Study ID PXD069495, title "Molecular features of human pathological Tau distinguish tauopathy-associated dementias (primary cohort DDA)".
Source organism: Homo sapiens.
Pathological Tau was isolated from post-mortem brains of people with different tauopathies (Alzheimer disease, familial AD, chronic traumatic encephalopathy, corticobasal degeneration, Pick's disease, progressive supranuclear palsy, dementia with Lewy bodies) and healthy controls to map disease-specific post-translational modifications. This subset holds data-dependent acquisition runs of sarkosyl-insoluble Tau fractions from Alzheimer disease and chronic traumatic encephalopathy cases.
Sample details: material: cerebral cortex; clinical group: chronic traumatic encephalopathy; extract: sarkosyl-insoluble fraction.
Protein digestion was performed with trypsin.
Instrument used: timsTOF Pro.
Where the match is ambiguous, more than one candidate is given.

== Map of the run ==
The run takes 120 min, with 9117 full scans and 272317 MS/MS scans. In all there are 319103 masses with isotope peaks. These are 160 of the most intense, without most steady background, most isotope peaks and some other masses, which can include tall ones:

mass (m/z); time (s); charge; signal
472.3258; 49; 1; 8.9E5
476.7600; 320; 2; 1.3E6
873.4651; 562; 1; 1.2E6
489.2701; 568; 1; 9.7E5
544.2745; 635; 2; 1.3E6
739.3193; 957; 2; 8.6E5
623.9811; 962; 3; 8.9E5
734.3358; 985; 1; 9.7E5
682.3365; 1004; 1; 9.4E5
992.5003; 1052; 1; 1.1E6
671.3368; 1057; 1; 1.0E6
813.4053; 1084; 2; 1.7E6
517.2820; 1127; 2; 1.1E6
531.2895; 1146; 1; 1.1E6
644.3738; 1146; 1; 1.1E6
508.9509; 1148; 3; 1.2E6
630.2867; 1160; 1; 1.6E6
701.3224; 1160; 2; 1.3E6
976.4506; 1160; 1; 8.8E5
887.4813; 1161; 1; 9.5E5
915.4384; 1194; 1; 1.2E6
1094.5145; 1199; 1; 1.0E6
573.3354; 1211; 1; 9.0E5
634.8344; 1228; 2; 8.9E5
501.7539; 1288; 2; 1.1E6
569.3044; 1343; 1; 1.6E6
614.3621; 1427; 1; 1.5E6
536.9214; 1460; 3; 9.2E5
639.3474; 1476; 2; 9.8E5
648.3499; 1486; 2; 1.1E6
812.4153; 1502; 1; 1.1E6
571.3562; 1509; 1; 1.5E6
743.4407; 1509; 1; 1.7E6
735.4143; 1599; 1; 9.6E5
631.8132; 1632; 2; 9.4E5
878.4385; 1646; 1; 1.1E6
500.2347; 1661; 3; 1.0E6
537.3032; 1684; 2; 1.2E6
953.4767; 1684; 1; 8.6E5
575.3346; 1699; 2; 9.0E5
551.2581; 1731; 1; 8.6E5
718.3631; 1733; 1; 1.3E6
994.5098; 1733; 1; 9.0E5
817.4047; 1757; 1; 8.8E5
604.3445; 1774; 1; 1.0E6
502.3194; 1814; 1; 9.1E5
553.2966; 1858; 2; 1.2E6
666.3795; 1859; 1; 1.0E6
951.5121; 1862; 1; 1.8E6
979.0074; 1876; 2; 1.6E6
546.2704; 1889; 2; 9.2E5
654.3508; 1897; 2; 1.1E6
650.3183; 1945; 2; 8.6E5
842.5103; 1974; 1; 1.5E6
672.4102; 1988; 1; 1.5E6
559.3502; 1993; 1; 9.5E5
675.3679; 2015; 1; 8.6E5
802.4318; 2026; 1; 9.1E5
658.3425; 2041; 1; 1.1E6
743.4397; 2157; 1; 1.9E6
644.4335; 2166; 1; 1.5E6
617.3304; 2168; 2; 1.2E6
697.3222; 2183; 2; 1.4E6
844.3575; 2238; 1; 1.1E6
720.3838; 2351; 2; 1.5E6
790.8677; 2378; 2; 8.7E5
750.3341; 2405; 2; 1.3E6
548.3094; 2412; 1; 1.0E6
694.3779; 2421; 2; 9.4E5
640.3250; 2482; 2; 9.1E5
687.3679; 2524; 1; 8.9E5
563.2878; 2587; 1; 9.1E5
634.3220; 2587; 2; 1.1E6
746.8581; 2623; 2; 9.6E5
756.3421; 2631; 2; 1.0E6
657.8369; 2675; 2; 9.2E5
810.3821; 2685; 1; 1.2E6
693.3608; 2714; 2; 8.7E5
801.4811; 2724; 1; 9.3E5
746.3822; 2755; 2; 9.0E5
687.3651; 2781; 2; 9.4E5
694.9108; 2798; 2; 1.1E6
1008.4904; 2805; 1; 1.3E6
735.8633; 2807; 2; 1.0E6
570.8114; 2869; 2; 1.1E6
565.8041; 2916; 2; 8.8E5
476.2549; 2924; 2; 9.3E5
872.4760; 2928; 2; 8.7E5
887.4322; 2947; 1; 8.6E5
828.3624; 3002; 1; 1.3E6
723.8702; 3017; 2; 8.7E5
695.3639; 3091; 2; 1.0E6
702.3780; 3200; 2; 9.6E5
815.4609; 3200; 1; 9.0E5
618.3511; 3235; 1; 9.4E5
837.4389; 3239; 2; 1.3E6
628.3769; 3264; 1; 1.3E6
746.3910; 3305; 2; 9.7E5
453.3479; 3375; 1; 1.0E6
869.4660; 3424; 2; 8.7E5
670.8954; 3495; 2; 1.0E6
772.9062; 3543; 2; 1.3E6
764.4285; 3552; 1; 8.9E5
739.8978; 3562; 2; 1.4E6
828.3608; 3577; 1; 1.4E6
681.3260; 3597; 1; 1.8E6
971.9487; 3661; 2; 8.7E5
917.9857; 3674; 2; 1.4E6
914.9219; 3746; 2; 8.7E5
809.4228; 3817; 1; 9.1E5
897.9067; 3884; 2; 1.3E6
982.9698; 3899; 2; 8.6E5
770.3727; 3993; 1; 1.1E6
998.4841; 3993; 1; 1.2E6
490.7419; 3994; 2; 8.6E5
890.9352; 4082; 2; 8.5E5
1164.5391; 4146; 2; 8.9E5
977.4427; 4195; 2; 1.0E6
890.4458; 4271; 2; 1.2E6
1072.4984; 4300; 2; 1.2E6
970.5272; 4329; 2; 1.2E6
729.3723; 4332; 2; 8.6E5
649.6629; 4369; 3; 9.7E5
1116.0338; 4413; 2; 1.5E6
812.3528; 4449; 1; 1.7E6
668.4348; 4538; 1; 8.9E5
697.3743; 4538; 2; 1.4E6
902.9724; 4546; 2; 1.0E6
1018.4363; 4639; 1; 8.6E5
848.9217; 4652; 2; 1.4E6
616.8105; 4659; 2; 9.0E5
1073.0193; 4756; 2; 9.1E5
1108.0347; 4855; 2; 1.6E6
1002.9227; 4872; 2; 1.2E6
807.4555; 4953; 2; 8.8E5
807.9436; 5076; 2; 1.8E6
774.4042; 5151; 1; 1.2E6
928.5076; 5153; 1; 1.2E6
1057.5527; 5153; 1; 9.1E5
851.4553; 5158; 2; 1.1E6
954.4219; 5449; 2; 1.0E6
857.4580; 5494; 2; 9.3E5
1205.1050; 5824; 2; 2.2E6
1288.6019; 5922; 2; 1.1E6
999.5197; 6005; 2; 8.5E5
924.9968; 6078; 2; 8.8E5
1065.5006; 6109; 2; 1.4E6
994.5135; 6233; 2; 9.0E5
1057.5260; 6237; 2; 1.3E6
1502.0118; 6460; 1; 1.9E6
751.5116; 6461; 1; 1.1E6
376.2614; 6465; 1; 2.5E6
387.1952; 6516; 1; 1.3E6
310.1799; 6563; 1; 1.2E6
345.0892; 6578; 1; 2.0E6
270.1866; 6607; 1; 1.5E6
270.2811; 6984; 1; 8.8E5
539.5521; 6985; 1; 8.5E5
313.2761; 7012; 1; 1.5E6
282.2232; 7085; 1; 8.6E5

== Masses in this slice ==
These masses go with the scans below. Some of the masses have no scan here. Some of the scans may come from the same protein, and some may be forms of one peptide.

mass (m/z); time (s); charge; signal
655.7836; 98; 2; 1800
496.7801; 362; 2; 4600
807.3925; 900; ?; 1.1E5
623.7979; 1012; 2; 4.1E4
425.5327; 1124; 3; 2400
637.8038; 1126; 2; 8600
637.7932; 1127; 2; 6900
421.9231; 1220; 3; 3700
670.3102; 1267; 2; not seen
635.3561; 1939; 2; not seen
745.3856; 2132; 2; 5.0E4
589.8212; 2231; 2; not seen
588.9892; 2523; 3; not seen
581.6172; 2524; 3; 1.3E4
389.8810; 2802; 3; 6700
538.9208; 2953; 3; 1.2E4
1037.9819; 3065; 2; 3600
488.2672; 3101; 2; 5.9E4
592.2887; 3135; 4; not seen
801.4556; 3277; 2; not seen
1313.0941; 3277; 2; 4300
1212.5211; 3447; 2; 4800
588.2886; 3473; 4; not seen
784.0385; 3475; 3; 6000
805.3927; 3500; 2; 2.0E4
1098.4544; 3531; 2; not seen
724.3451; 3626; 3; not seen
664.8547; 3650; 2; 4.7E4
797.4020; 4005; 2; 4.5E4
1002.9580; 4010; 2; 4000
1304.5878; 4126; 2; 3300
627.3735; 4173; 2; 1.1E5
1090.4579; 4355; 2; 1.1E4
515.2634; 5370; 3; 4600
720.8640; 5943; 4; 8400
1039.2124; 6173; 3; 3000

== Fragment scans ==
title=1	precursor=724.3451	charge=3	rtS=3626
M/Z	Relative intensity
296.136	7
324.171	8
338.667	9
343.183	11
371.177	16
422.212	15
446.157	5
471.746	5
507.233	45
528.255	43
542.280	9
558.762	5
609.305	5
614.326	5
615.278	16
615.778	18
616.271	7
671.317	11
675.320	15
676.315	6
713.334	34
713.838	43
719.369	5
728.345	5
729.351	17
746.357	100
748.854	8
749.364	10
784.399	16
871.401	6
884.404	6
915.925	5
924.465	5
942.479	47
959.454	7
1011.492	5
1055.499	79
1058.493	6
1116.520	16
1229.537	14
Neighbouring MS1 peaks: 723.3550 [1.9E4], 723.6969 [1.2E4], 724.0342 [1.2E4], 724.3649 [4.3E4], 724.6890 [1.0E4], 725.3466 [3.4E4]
Peaks accounted for:
542.28 → y4
671.32 → y5
784.40 → y6
1055.50 → y8
528.26 → y8++
1229.54 → y9
615.28 → y9++
713.33 → y11++
748.85 → y12++
296.14 → b3
507.23 → b5
675.32 → b7
746.36 → b8
422.21 → b9++
942.48 → b10
471.75 → b10++
1116.52 → b11
558.76 → b11++
728.35 → b8-H2O
924.47 → b10-H2O
371.18 → int. PVC(+71.04)
615.78 → y9++ iso1
713.84 → y11++ iso1
Sequence: SHAPNPAAPVC(+71.04)PC(+71.04)LEGFYR - high, 99%

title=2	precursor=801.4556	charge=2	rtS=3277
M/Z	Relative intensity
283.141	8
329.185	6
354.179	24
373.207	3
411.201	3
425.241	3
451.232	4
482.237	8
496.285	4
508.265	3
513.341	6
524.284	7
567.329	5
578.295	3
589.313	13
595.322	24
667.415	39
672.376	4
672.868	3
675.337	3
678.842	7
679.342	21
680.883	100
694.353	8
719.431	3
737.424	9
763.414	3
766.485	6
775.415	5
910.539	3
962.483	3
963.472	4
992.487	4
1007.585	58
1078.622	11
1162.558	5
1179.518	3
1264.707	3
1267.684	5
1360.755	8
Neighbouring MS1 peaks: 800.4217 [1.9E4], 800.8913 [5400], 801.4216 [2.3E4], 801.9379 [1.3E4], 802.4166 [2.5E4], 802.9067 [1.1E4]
Peaks accounted for:
513.34 → y5
667.42 → y7
766.49 → y8
910.54 → y10
1007.59 → y11
1078.62 → y12
1360.76 → y15
680.88 → y15++
737.42 → y16++
524.28 → b6
595.32 → b7
672.38 → y15-NH3++
578.30 → b7-NH3
496.29 → a6
567.33 → a7
283.14 → int. PGQ
354.18 → int. PGQA
451.23 → int. PGQAP
Sequence: GAIPGQAPGSVPGPGLVK - fairly high, 90%

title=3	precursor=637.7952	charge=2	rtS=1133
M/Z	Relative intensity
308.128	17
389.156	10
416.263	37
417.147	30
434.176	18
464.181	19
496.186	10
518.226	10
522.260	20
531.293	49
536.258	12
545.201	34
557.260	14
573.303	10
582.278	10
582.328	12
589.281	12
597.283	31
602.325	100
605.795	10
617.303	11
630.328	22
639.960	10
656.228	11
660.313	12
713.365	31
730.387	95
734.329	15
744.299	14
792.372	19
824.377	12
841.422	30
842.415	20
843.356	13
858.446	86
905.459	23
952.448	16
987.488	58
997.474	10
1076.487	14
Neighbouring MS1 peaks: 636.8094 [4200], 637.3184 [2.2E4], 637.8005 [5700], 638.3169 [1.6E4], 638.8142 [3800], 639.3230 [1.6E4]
Peaks accounted for:
416.26 → y3
531.29 → y4
602.33 → y5
730.39 → y6
858.45 → y7
987.49 → y8
417.15 → b3
545.20 → b4
744.30 → b6
713.37 → y6-NH3
841.42 → y7-NH3
656.23 → b5-NH3
Sequence: (+27.99)-MQEQQADLQR - fairly high, 90%

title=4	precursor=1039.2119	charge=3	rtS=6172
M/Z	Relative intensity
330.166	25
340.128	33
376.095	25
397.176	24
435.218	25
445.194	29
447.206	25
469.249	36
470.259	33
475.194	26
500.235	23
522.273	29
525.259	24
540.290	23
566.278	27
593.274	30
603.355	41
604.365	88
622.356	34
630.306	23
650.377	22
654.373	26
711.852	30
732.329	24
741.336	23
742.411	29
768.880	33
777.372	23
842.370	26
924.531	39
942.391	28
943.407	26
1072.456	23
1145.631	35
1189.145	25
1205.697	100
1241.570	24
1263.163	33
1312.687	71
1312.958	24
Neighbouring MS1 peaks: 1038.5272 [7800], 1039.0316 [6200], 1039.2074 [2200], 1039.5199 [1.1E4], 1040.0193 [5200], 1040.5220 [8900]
Peaks accounted for:
469.25 → y4
540.29 → y5
924.53 → y9
1205.70 → y12
603.36 → y12++
1312.69 → y25++
593.27 → b5
942.39 → b8
330.17 → int. SLE
445.19 → int. SLED
Sequence: FGLC(+71.04)TFSDVAQLSLEDLPALGITLAGHQK - fairly high, 90%

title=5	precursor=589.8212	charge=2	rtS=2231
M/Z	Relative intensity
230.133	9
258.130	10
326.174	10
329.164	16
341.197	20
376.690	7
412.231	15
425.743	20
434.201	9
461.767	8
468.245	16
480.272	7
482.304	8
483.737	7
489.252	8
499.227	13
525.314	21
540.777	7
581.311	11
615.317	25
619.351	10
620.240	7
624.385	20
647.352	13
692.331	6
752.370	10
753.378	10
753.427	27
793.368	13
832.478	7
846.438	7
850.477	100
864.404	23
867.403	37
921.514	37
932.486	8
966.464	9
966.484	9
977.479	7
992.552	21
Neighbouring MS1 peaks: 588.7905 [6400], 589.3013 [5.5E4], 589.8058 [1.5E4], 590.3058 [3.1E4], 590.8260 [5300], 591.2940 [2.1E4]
Peaks accounted for:
341.20 → y3
412.23 → y4
525.31 → y5
624.39 → y6
753.43 → y7
850.48 → y8
425.74 → y8++
921.51 → y9
992.55 → y10
329.16 → b3
832.48 → y8-H2O
230.13 → a2
581.31 → precursor-NH3++
326.17 → int. PEV
647.35 → int. PEVIAH
Sequence: WAAPEVIAHGK - high, 99%

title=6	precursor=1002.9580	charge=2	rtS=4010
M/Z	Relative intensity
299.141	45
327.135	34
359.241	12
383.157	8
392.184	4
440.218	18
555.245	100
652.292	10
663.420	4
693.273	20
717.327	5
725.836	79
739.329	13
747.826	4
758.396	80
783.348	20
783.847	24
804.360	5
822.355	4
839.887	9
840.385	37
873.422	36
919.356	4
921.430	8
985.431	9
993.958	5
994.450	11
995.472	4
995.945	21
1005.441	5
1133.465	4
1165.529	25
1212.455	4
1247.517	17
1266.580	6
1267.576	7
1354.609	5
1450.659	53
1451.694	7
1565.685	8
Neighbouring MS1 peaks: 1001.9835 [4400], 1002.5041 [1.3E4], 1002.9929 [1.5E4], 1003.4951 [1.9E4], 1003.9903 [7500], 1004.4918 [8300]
Peaks accounted for:
359.24 → y3
758.40 → y6
873.42 → y7
1165.53 → y9
1266.58 → y10
1450.66 → y12
725.84 → y12++
1565.69 → y13
783.35 → y13++
839.89 → y14++
921.43 → y15++
327.14 → b2
440.22 → b3
555.25 → b4
652.29 → b5
739.33 → b6
840.39 → b7
1247.52 → b10
717.33 → y12-NH3++
822.36 → b7-H2O
985.43 → b8-H2O
299.14 → a2
993.96 → precursor-H2O++
994.45 → precursor-NH3++
392.18 → int. YID
693.27 → int. PSTYED
783.85 → y13++ iso1
1267.58 → y10 iso1
Sequence: YYIDPSTYEDPC(+71.04)QAIR - high, 99%

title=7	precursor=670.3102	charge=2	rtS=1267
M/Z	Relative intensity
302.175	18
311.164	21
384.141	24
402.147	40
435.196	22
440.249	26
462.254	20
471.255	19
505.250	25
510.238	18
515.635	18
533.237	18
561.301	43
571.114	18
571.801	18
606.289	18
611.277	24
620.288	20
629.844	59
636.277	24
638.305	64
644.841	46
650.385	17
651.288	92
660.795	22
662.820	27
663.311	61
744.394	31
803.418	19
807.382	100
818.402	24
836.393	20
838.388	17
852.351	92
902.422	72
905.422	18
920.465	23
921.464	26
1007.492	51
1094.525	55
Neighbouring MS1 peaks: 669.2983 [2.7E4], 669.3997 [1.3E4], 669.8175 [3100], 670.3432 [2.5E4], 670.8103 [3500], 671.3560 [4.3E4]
Peaks accounted for:
651.29 → y6
807.38 → y8
920.47 → y9
1007.49 → y10
1094.53 → y11
533.24 → b5
402.15 → b4-H2O
921.46 → y9 iso1
Sequence: AC(+71.04)SSLGVSGGTC(+71.04)R - fairly high, 90%

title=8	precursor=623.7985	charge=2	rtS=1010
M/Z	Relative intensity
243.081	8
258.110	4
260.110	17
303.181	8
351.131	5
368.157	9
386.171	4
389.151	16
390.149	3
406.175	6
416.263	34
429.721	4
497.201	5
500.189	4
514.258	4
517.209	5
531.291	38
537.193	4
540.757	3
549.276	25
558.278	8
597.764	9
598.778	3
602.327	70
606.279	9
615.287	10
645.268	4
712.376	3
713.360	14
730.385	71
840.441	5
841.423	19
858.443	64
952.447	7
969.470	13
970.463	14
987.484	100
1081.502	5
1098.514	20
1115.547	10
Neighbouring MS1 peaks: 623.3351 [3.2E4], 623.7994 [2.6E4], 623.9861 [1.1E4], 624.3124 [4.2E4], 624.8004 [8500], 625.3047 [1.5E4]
Relative to scan 3, the neutral mass is about 27.99 Da lighter. Recurring here: that scan's y3, y4, y5, y6, y7 and y8. Moved by the same mass: that scan's b3 to 389.15, b4 to 517.21.
Peaks accounted for:
303.18 → y2
416.26 → y3
531.29 → y4
602.33 → y5
730.39 → y6
858.44 → y7
429.72 → y7++
987.48 → y8
1115.55 → y9
558.28 → y9++
260.11 → b2
389.15 → b3
517.21 → b4
645.27 → b5
514.26 → y4-NH3
712.38 → y6-H2O
713.36 → y6-NH3
840.44 → y7-H2O
841.42 → y7-NH3
969.47 → y8-H2O
970.46 → y8-NH3
1098.51 → y9-NH3
549.28 → y9-H2O++
243.08 → b2-NH3
615.29 → precursor-NH3++
258.11 → int. QE
368.16 → int. QEQ-H2O
386.17 → int. QEQ
Sequence: MQEQQADLQR - high, 99%

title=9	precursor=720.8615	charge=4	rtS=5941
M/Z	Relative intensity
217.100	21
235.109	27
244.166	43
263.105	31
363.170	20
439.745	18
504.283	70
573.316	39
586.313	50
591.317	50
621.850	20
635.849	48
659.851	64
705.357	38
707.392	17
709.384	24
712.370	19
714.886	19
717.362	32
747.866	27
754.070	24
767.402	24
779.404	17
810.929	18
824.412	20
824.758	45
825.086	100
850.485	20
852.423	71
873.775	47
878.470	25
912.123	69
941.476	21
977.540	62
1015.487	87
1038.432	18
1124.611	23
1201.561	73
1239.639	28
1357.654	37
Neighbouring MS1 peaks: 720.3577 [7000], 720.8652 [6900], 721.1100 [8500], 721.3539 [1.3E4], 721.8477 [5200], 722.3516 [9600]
Peaks accounted for:
244.17 → y2
504.28 → y4
591.32 → y5
705.36 → y6
852.42 → y7
1015.49 → y8
1201.56 → y9
1357.65 → y11
747.87 → y12++
824.41 → y21+++
263.11 → b2
912.12 → b23+++
235.11 → a2
Sequence: FDFPDELRPAVVHGVWYFNSPYPK - high, 99%

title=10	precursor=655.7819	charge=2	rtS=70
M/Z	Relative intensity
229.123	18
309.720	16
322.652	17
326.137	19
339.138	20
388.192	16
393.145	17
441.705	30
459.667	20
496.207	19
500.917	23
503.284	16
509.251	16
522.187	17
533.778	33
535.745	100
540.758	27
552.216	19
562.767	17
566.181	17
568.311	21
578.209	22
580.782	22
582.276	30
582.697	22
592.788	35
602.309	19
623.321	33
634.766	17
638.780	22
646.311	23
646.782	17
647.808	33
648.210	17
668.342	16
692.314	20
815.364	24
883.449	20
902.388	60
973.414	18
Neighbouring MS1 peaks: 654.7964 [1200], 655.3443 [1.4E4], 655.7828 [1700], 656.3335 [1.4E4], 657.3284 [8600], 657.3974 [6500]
Peaks accounted for:
815.36 → y8
902.39 → y9
973.41 → y10
535.75 → y11++
496.21 → b5
646.78 → precursor-H2O++
Sequence: (-17.03)-QEPASGGGGTC(+71.04)HR - fairly high, 90%

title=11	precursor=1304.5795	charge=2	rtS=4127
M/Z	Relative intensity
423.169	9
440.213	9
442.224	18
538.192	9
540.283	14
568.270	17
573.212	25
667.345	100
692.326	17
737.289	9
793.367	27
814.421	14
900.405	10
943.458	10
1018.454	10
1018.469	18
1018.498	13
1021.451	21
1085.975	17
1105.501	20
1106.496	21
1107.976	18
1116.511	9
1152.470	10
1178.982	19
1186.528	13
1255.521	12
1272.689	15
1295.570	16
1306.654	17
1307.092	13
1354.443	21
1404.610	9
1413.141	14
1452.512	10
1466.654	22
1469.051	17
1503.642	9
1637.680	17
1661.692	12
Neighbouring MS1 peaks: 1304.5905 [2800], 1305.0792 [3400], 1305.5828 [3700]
Peaks accounted for:
1018.47 → y10
1105.50 → y11
440.21 → b4
568.27 → b5
667.35 → b6
814.42 → b7
943.46 → b8
1186.53 → b11
1503.64 → b14
1404.61 → y14-H2O
1295.57 → precursor-H2O++
1106.50 → y11 iso1
Sequence: (-17.03)-QSQIQVFEDGADTTSPETPDSSASK - fairly high, 90%

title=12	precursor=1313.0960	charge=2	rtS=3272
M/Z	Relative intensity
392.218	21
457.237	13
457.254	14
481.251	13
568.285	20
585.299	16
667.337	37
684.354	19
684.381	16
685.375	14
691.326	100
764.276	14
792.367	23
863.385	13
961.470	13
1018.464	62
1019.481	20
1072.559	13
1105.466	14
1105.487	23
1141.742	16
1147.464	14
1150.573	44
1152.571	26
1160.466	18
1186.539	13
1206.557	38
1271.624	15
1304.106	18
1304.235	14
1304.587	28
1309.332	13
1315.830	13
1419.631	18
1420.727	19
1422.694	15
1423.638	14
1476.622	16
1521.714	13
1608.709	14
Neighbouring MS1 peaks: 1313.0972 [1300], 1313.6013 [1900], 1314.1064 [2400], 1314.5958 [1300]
Compared with scan 11, the neutral mass is about 17.03 Da heavier. The peaks in common include that scan's y10 and y11. Shifted by that mass: scan 11's b4 to 457.24, b5 to 585.30.
Peaks accounted for:
392.22 → y4
691.33 → y7
792.37 → y8
1018.46 → y10
1105.49 → y11
1206.56 → y12
457.24 → b4
585.30 → b5
684.35 → b6
1419.63 → b13
1476.62 → y15-NH3
667.34 → b6-NH3
1186.54 → b11-NH3
1304.11 → precursor-H2O++
1304.59 → precursor-NH3++
Sequence: QSQIQVFEDGADTTSPETPDSSASK - fairly high, 90%

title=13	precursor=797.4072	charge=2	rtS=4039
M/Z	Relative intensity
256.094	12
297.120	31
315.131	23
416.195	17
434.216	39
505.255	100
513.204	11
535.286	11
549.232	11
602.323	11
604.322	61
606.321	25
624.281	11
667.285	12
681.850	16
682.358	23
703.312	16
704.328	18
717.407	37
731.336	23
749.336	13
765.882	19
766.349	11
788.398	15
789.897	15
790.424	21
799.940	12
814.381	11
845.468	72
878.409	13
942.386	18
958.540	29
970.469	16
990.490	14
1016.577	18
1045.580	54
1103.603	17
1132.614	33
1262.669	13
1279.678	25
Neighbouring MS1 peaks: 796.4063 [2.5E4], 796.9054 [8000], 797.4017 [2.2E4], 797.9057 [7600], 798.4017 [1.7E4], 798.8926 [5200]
Peaks accounted for:
434.22 → y3
505.26 → y4
604.32 → y5
717.41 → y6
845.47 → y7
958.54 → y8
1045.58 → y9
1132.61 → y10
1279.68 → y11
315.13 → b3
549.23 → b5
749.34 → b7
990.49 → b9
1262.67 → y11-NH3
297.12 → b3-H2O
731.34 → b7-H2O
788.40 → precursor-H2O++
Sequence: EGQFSSLQLVAMQR - high, 99%

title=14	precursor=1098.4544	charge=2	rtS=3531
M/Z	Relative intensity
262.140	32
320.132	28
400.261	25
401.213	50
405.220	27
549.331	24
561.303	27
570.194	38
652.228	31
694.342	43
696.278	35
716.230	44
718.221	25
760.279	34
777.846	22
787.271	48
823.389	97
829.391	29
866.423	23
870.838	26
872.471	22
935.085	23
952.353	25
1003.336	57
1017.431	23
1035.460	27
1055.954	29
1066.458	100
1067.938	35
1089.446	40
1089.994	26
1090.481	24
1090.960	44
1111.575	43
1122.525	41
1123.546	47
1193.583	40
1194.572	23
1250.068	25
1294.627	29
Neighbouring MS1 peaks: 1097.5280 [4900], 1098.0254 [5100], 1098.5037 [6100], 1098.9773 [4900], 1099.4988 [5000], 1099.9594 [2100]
Peaks accounted for:
262.14 → y2
694.34 → y6
823.39 → y7
1122.53 → y10
1193.58 → y11
1294.63 → y12
716.23 → b5
787.27 → b6
1003.34 → b8
872.47 → y8-CH4SO
1066.46 → precursor-CH4SO++
1089.45 → precursor-H2O++
Sequence: YMEEM(+31.99)ADTADAIEM(+15.99)ATLDK - very low, 35%; else YM(+31.99)EEMADTADAIEM(+15.99)ATLDK - very low, 5%
Localization is not certain.

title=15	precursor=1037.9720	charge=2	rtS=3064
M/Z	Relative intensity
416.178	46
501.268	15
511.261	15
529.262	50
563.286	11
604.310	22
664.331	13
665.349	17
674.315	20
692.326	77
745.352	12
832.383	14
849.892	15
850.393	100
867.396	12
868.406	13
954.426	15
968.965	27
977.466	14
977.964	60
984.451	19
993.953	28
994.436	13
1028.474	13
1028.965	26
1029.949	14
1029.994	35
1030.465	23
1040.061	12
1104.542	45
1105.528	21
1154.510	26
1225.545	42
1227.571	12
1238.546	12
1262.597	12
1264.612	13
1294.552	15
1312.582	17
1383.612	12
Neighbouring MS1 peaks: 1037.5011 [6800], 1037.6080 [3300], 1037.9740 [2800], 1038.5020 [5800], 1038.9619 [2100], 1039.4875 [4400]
Peaks accounted for:
867.40 → y6
954.43 → y7
1225.55 → y10
1383.61 → y12
416.18 → b4
529.26 → b5
692.33 → b6
850.39 → b8
993.95 → y17-NH3++
511.26 → b5-H2O
674.32 → b6-H2O
832.38 → b8-H2O
501.27 → a5
664.33 → a6
1028.97 → precursor-H2O++
868.41 → y6 iso1
Sequence: ASEQIYGTPSSSP(+15.99)YEC(+71.04)LR - very low, 35%

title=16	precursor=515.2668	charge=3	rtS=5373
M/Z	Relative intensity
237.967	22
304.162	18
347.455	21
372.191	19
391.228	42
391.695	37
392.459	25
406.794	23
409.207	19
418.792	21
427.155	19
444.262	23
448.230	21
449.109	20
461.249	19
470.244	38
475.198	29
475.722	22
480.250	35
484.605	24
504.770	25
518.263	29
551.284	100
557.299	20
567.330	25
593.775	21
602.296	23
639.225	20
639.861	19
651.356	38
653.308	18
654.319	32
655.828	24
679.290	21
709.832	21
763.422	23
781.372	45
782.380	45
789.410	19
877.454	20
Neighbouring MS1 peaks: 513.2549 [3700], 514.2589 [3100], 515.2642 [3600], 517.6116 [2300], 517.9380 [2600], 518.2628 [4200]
Peaks accounted for:
409.21 → y3
480.25 → y4
551.28 → y5
763.42 → y7
653.31 → b5
781.37 → b6
782.38 → b6 iso1
Sequence: RPHFDQLVAAFDK - fairly high, 90%

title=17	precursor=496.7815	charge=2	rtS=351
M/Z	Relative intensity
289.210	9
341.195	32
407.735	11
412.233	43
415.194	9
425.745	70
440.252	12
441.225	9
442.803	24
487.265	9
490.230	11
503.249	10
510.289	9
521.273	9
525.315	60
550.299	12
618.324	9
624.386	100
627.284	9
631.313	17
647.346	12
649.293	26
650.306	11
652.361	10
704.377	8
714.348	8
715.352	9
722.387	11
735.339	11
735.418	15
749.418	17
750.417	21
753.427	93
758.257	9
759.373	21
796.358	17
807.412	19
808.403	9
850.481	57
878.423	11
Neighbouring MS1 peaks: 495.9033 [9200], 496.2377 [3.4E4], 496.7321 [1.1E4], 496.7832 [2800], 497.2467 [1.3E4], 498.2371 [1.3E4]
Relative to scan 5, this peptide measures about 186.08 Da lighter. The peaks in common include that scan's y3, y4, y5, y6, y7, y8 and y8++.
Peaks accounted for:
341.20 → y3
412.23 → y4
525.32 → y5
624.39 → y6
753.43 → y7
850.48 → y8
425.75 → y8++
652.36 → b7
735.42 → y7-H2O
Sequence: AAPEVIAHGK - high, 99%

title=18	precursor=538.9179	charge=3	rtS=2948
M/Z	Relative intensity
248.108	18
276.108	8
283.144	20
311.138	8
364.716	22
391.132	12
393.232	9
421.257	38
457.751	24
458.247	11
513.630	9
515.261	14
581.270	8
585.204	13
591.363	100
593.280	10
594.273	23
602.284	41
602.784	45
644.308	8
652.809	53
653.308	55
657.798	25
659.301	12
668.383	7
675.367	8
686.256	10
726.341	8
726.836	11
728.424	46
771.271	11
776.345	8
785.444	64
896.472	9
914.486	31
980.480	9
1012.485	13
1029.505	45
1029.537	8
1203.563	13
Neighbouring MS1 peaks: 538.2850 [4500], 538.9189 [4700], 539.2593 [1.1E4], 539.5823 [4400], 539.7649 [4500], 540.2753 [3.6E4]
Peaks accounted for:
421.26 → y3
591.36 → y5
728.42 → y6
364.72 → y6++
785.44 → y7
914.49 → y8
457.75 → y8++
1029.51 → y9
515.26 → y9++
1203.56 → y10
602.28 → y10++
652.81 → y11++
726.34 → y12++
311.14 → b2
896.47 → y8-H2O
1012.49 → y9-NH3
593.28 → y10-H2O++
283.14 → a2
391.13 → int. TC(+71.04)D
602.78 → y10++ iso1
653.31 → y11++ iso1
Sequence: YFTC(+71.04)DEGHGIFVR - high, 99%

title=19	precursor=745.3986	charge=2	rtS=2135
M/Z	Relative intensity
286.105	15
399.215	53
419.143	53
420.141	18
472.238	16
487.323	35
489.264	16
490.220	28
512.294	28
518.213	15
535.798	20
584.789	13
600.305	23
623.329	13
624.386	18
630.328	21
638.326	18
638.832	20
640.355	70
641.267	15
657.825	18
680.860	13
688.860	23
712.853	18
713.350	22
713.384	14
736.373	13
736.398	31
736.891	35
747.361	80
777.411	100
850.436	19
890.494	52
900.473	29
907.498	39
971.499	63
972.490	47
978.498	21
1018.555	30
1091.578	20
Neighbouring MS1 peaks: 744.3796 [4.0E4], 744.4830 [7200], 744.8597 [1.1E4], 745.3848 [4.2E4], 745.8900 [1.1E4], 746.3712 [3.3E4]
Peaks accounted for:
399.22 → y3
512.29 → y4
640.36 → y5
777.41 → y6
890.49 → y7
1018.56 → y8
638.33 → y10++
688.86 → y11++
472.24 → b4
600.31 → b5
713.38 → b6
850.44 → b7
978.50 → b8
1091.58 → b9
623.33 → y5-NH3
736.40 → precursor-H2O++
736.89 → precursor-NH3++
638.83 → y10++ iso1
Sequence: LTQEQLHQLHSR - high, 99%

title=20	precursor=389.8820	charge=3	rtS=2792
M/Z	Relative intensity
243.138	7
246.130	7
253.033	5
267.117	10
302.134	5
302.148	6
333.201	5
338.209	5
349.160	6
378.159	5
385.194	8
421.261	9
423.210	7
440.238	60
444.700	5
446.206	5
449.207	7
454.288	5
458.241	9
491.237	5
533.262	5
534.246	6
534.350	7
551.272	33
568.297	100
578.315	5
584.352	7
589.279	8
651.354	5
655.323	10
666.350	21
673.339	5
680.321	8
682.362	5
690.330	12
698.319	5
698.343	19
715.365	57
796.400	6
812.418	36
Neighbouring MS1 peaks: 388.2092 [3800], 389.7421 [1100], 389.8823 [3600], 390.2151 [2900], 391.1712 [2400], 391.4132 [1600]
Peaks accounted for:
440.24 → y4
568.30 → y5
715.37 → y6
812.42 → y7
243.14 → b2
423.21 → y4-NH3
551.27 → y5-NH3
698.34 → y6-NH3
338.21 → b3-H2O
Sequence: LELPFQGAHR - high, 99%

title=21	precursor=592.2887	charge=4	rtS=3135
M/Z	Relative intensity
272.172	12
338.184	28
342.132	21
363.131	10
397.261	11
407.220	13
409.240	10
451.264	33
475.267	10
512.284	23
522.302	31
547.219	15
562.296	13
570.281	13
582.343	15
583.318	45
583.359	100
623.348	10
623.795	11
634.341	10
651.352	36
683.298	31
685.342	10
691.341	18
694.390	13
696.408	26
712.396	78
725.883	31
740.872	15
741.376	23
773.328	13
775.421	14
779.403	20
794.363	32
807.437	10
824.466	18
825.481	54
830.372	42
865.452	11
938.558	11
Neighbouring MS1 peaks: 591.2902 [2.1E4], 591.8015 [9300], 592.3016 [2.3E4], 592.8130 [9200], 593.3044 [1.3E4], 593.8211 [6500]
Peaks accounted for:
397.26 → y3
512.28 → y4
583.32 → y5
696.41 → y6
824.47 → y7
623.80 → y10++
794.36 → y13++
338.18 → b3
451.26 → b4
522.30 → b5
651.35 → b6
779.40 → b7
807.44 → y7-NH3
342.13 → int. PED
Sequence: SIHLAEQPEDC(+71.04)TM(+15.99)QLADHIK - fairly high, 95%

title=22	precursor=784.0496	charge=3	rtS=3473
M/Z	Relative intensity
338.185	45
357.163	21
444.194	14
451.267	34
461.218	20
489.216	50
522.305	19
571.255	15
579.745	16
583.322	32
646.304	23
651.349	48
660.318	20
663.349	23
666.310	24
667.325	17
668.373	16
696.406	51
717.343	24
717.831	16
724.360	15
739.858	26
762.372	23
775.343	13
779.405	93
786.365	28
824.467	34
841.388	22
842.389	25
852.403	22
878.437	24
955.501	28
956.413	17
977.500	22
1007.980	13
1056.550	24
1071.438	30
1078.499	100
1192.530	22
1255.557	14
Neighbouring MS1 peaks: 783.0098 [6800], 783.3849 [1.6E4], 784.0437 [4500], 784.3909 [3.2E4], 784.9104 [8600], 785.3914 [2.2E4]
Compared with scan 21, the neutral mass is about 16.00 Da lighter. Shared peaks include scan 21's b3, b4, b5, b6, b7, y5, y6 and y7. Shifted by that mass, divided by the ion's charge: that scan's y13++ to 786.37.
Peaks accounted for:
583.32 → y5
696.41 → y6
824.47 → y7
955.50 → y8
1056.55 → y9
786.37 → y13++
717.34 → y18+++
338.19 → b3
451.27 → b4
522.31 → b5
651.35 → b6
779.41 → b7
841.39 → y14-H2O++
762.37 → b7-NH3
Sequence: SIHLAEQPEDC(+71.04)TMQLADHIK - high, 99%

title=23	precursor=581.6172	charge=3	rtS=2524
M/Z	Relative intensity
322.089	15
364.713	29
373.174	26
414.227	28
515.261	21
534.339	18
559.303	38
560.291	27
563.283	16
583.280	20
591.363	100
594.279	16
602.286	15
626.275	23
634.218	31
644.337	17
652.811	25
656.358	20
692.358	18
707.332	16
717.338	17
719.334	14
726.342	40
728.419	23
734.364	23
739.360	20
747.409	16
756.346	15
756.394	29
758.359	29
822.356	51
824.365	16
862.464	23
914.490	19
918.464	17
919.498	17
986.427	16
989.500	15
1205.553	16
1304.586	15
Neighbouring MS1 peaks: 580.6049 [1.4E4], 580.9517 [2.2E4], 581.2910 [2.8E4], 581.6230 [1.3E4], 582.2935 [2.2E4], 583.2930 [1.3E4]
Compared with scan 18, this peptide measures about 128.10 Da heavier. The peaks in common include scan 18's y5, y6, y6++, y8, y9++, y10++, y11++ and y12++.
Peaks accounted for:
534.34 → y4
591.36 → y5
728.42 → y6
364.71 → y6++
914.49 → y8
515.26 → y9++
602.29 → y10++
1304.59 → y11
652.81 → y11++
726.34 → y12++
717.34 → y12-H2O++
Sequence: KYFTC(+71.04)DEGHGIFVR - high, 99%

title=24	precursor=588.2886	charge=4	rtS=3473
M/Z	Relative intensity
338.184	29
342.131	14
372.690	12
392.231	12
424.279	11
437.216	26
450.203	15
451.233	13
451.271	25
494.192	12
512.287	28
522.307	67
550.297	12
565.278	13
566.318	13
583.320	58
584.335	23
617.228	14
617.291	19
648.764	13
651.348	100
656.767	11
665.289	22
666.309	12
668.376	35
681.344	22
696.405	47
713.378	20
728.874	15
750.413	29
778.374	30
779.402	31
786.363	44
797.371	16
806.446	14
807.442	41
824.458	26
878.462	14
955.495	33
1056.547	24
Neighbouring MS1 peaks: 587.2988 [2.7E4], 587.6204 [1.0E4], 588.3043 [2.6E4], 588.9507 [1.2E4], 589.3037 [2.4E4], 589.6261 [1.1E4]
Same neutral mass as scan 22, in a different charge state and at about the same time. Shared peaks include scan 22's b6, b7, y5, y6, y7, y8, y9 and y13++.
Peaks accounted for:
512.29 → y4
583.32 → y5
696.41 → y6
824.46 → y7
955.50 → y8
1056.55 → y9
786.36 → y13++
338.18 → b3
451.27 → b4
522.31 → b5
651.35 → b6
779.40 → b7
806.45 → y7-H2O
807.44 → y7-NH3
342.13 → int. PED
437.22 → int. LADH
451.23 → int. HLAE
617.23 → int. PEDC(+71.04)T
Sequence: SIHLAEQPEDC(+71.04)TMQLADHIK - high, 99%

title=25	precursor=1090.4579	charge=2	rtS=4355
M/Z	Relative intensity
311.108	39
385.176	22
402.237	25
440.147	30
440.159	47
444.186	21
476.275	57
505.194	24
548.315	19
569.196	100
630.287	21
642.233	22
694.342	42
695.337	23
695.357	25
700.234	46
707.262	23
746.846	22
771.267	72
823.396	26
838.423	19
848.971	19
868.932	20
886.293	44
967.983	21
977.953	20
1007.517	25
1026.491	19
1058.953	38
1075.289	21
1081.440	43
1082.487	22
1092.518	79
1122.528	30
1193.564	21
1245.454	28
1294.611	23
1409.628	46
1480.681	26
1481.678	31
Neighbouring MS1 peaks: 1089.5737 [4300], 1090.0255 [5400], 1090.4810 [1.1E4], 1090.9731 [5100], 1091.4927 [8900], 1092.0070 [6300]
Peaks accounted for:
476.28 → y4
694.34 → y6
823.40 → y7
1007.52 → y9
1122.53 → y10
1193.56 → y11
1294.61 → y12
1409.63 → y13
1480.68 → y14
311.11 → b2
440.15 → b3
569.20 → b4
700.23 → b5
771.27 → b6
886.29 → b7
505.19 → b4-CH4SO
1081.44 → precursor-H2O++
1481.68 → y14 iso1
Sequence: YM(+15.99)EEMADTADAIEM(+15.99)ATLDK - high, 98%

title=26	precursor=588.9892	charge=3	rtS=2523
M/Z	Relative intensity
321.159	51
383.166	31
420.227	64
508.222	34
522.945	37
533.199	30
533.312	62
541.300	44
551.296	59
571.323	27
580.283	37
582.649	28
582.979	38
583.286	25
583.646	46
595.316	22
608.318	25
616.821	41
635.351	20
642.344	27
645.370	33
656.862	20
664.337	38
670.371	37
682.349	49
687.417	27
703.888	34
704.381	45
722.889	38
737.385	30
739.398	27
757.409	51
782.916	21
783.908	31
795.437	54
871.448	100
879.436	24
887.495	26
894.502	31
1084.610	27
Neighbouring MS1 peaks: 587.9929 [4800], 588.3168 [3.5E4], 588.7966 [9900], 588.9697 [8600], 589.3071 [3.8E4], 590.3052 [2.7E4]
Peaks accounted for:
321.16 → y2
420.23 → y3
533.31 → y4
670.37 → y5
757.41 → y6
871.45 → y7
635.35 → y11++
703.89 → y12++
739.40 → y13++
782.92 → y14++
583.29 → b6
682.35 → b7
795.44 → b8
894.50 → b9
616.82 → b12++
722.89 → b14++
664.34 → b7-H2O
608.32 → b12-NH3++
582.98 → precursor-H2O+++
383.17 → int. SAHS
Sequence: SLSAHSVLVNSHLVC(+71.04)K - high, 99%

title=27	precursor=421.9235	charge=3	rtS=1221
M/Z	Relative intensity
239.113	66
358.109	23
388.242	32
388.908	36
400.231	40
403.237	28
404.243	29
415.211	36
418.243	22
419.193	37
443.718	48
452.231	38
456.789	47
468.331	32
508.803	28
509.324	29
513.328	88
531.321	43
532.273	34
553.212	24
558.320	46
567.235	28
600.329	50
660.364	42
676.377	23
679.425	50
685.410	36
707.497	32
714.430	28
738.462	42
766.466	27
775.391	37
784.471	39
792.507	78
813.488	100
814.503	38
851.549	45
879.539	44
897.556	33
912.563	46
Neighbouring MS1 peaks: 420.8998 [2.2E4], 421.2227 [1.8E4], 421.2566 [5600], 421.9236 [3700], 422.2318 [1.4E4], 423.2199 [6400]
Peaks accounted for:
404.24 → y4
558.32 → y6
714.43 → y7
813.49 → y8
912.56 → y9
456.79 → y9++
513.33 → y10++
388.24 → y11+++
239.11 → b2
468.33 → int. LVVR
Sequence: THLVVRPGLGSK - high, 99%

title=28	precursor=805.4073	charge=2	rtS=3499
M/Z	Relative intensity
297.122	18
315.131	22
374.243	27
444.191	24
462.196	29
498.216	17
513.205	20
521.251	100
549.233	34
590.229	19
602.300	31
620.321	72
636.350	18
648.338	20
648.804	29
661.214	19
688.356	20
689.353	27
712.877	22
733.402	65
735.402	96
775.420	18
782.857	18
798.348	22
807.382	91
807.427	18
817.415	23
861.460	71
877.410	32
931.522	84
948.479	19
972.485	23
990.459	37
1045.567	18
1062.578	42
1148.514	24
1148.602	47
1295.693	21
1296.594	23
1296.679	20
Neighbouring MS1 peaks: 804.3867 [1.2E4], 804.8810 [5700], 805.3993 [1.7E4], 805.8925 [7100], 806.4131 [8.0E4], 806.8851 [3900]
Against scan 13, the neutral mass is about 16.00 Da heavier. The peaks in common include scan 13's b3 and b5. Moved by the same mass: scan 13's y4 to 521.25, y5 to 620.32, y6 to 733.40, y7 to 861.46, y10 to 1148.60.
Peaks accounted for:
521.25 → y4
620.32 → y5
733.40 → y6
861.46 → y7
1148.60 → y10
1295.69 → y11
648.34 → y11++
315.13 → b3
462.20 → b4
549.23 → b5
877.41 → b8
297.12 → b3-H2O
444.19 → b4-H2O
972.49 → b9-H2O
Sequence: EGQFSSLQLVAM(+15.99)QR - high, 99%
Likely interfering peptide: DGDFENPVPYTGAVK, 2+, precursor 804.88. Ions: y4 374.24, y7 735.40, y9 931.52, y10 1045.57

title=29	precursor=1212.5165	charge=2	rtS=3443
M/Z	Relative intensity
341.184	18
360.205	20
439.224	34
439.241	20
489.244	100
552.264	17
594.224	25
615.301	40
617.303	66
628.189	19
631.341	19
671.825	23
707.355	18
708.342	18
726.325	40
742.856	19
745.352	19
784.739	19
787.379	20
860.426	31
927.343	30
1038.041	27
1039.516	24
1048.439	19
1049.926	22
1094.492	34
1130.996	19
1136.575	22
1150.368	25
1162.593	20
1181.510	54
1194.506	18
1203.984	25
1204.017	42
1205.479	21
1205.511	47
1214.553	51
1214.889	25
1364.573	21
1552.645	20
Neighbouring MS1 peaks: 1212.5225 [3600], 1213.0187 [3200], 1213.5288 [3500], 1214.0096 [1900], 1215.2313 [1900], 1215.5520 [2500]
Peaks accounted for:
489.24 → y4
617.30 → y5
1364.57 → y11
615.30 → b6
1204.02 → precursor-NH3++
Sequence: ETVGDLEAMNEM(+15.99)NDELQENAR - low, 50%; else ETVGDLEAM(+15.99)NEMNDELQENAR - low, 40%
Localization is not certain.

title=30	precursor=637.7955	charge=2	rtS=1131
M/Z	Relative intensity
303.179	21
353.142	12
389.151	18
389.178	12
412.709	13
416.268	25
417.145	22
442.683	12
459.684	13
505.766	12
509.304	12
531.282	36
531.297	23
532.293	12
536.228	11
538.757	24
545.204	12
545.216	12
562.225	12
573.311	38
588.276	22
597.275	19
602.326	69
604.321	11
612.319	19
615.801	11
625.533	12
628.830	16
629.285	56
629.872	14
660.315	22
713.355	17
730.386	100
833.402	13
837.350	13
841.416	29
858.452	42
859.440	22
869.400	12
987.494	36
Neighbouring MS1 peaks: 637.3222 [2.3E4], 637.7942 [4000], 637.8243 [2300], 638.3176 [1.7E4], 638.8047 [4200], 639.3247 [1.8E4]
Same precursor as scan 3 and at about the same time. The peaks in common include that scan's b3, b4, y3, y5, y6, y7 and y8.
Peaks accounted for:
303.18 → y2
416.27 → y3
602.33 → y5
730.39 → y6
858.45 → y7
987.49 → y8
417.15 → b3
545.20 → b4
713.36 → y6-NH3
841.42 → y7-NH3
389.15 → a3
629.29 → precursor-NH3++
Sequence: (+27.99)-MQEQQADLQR - fairly high, 90%

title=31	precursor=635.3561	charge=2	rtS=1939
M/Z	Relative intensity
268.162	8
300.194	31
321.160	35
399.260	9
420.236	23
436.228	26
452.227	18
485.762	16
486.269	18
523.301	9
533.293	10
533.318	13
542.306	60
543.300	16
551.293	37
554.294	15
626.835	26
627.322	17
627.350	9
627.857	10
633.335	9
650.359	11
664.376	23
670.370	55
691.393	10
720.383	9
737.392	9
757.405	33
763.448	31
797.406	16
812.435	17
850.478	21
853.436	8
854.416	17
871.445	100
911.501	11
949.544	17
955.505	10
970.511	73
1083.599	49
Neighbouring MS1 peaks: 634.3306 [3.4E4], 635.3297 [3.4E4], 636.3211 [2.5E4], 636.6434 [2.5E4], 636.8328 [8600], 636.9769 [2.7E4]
Compared with scan 26, this peptide measures about 495.25 Da lighter. Recurring here: that scan's y2, y3, y4, y5, y6 and y7. Shifted by that mass: that scan's b8 to 300.19 (b3 here), b9 to 399.26 (b4 here).
Peaks accounted for:
321.16 → y2
420.24 → y3
533.32 → y4
670.37 → y5
757.41 → y6
871.45 → y7
436.23 → y7++
970.51 → y8
485.76 → y8++
1083.60 → y9
542.31 → y9++
300.19 → b3
399.26 → b4
737.39 → b7
850.48 → b8
949.54 → b9
853.44 → y7-H2O
854.42 → y7-NH3
533.29 → y9-H2O++
626.84 → precursor-NH3++
452.23 → int. NSHL
Sequence: SVLVNSHLVC(+71.04)K - high, 99%

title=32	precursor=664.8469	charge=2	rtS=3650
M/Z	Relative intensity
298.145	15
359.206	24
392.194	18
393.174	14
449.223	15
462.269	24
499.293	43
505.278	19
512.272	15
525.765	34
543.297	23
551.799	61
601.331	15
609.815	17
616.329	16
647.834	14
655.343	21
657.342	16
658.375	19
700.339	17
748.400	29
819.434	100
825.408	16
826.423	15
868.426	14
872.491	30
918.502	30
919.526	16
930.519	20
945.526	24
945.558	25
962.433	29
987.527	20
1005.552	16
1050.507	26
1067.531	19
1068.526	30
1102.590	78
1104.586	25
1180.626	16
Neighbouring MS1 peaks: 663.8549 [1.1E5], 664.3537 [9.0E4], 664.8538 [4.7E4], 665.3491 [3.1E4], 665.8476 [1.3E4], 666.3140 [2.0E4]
Peaks accounted for:
359.21 → y3
601.33 → y5
748.40 → y6
819.43 → y7
918.50 → y8
1005.55 → y9
1102.59 → y10
551.80 → y10++
616.33 → y11++
1067.53 → b10
987.53 → y9-H2O
393.17 → b4-H2O
Sequence: PEPSVAFELPSR - high, 99%

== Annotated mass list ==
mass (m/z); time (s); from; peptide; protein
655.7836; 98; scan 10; (-17.03)-QEPASGGGGTC(+71.04)HR; EPHB6
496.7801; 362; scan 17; AAPEVIAHGK; EPHB6
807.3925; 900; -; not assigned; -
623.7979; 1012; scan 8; MQEQQADLQR; DCTN1
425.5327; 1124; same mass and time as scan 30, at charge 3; (+27.99)-MQEQQADLQR; DCTN1
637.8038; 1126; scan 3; (+27.99)-MQEQQADLQR; DCTN1
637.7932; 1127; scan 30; (+27.99)-MQEQQADLQR; DCTN1
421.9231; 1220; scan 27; THLVVRPGLGSK; CHD3 (or a close relative)
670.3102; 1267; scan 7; AC(+71.04)SSLGVSGGTC(+71.04)R; EPHB6
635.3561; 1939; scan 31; SVLVNSHLVC(+71.04)K; EPHB6
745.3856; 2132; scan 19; LTQEQLHQLHSR; DCTN1
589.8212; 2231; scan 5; WAAPEVIAHGK; EPHB6
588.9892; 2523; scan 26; SLSAHSVLVNSHLVC(+71.04)K; EPHB6
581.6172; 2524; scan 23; KYFTC(+71.04)DEGHGIFVR; DCTN1
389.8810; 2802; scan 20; LELPFQGAHR; MAG
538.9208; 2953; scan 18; YFTC(+71.04)DEGHGIFVR; DCTN1
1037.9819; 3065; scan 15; ASEQIYGTPSSSP(+15.99)YEC(+71.04)LR (only a guess); DCTN1, if the peptide is right
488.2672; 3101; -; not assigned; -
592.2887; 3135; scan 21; SIHLAEQPEDC(+71.04)TM(+15.99)QLADHIK; DCTN1
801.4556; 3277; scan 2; GAIPGQAPGSVPGPGLVK; DCTN1
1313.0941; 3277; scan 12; QSQIQVFEDGADTTSPETPDSSASK; DCTN1
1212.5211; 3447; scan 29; ETVGDLEAMNEM(+15.99)NDELQENAR (site uncertain); DCTN1
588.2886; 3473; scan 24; SIHLAEQPEDC(+71.04)TMQLADHIK; DCTN1
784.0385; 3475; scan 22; SIHLAEQPEDC(+71.04)TMQLADHIK; DCTN1
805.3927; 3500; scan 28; EGQFSSLQLVAM(+15.99)QR; EPHB6
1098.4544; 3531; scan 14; YMEEM(+31.99)ADTADAIEM(+15.99)ATLDK (only a guess); DCTN1, if the peptide is right
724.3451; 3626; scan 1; SHAPNPAAPVC(+71.04)PC(+71.04)LEGFYR; EPHB6
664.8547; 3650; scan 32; PEPSVAFELPSR; MAG
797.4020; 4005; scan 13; EGQFSSLQLVAMQR; EPHB6
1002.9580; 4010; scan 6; YYIDPSTYEDPC(+71.04)QAIR; EPHB6
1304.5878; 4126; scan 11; (-17.03)-QSQIQVFEDGADTTSPETPDSSASK; DCTN1
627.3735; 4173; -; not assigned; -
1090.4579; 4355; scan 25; YM(+15.99)EEMADTADAIEM(+15.99)ATLDK; DCTN1
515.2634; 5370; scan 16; RPHFDQLVAAFDK; EPHB6
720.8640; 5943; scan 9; FDFPDELRPAVVHGVWYFNSPYPK; MAG
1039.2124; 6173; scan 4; FGLC(+71.04)TFSDVAQLSLEDLPALGITLAGHQK; EPHB6

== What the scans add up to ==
- Scans 1, 4, 5, 6, 7, 10, 13, 16, 17, 26, 28 and 31: 11 peptides of Ephrin type-B receptor 6 (EPHB6, O15197). These scans cover residues 113-125, 338-356, 414-426, 644-659, 764-777, 795-810, 827-837, 905-917 and 972-1000 of its 1021 residues.
- Scans 2, 3, 8, 11, 12, 18, 19, 21, 22, 23, 24, 25, 29 and 30: 9 peptides of Dynactin subunit 1 (DCTN1, Q14203). These scans cover residues 77-115, 265-274, 293-311, 459-479, 732-751, 1071-1088 and 1264-1275 of its 1278 residues. Scans 14 and 15 may belong here too.
- Scans 9, 20 and 32: 3 peptides of Myelin-associated glycoprotein (MAG, P20916). These scans cover residues 44-67, 438-449 and 499-508 of its 626 residues.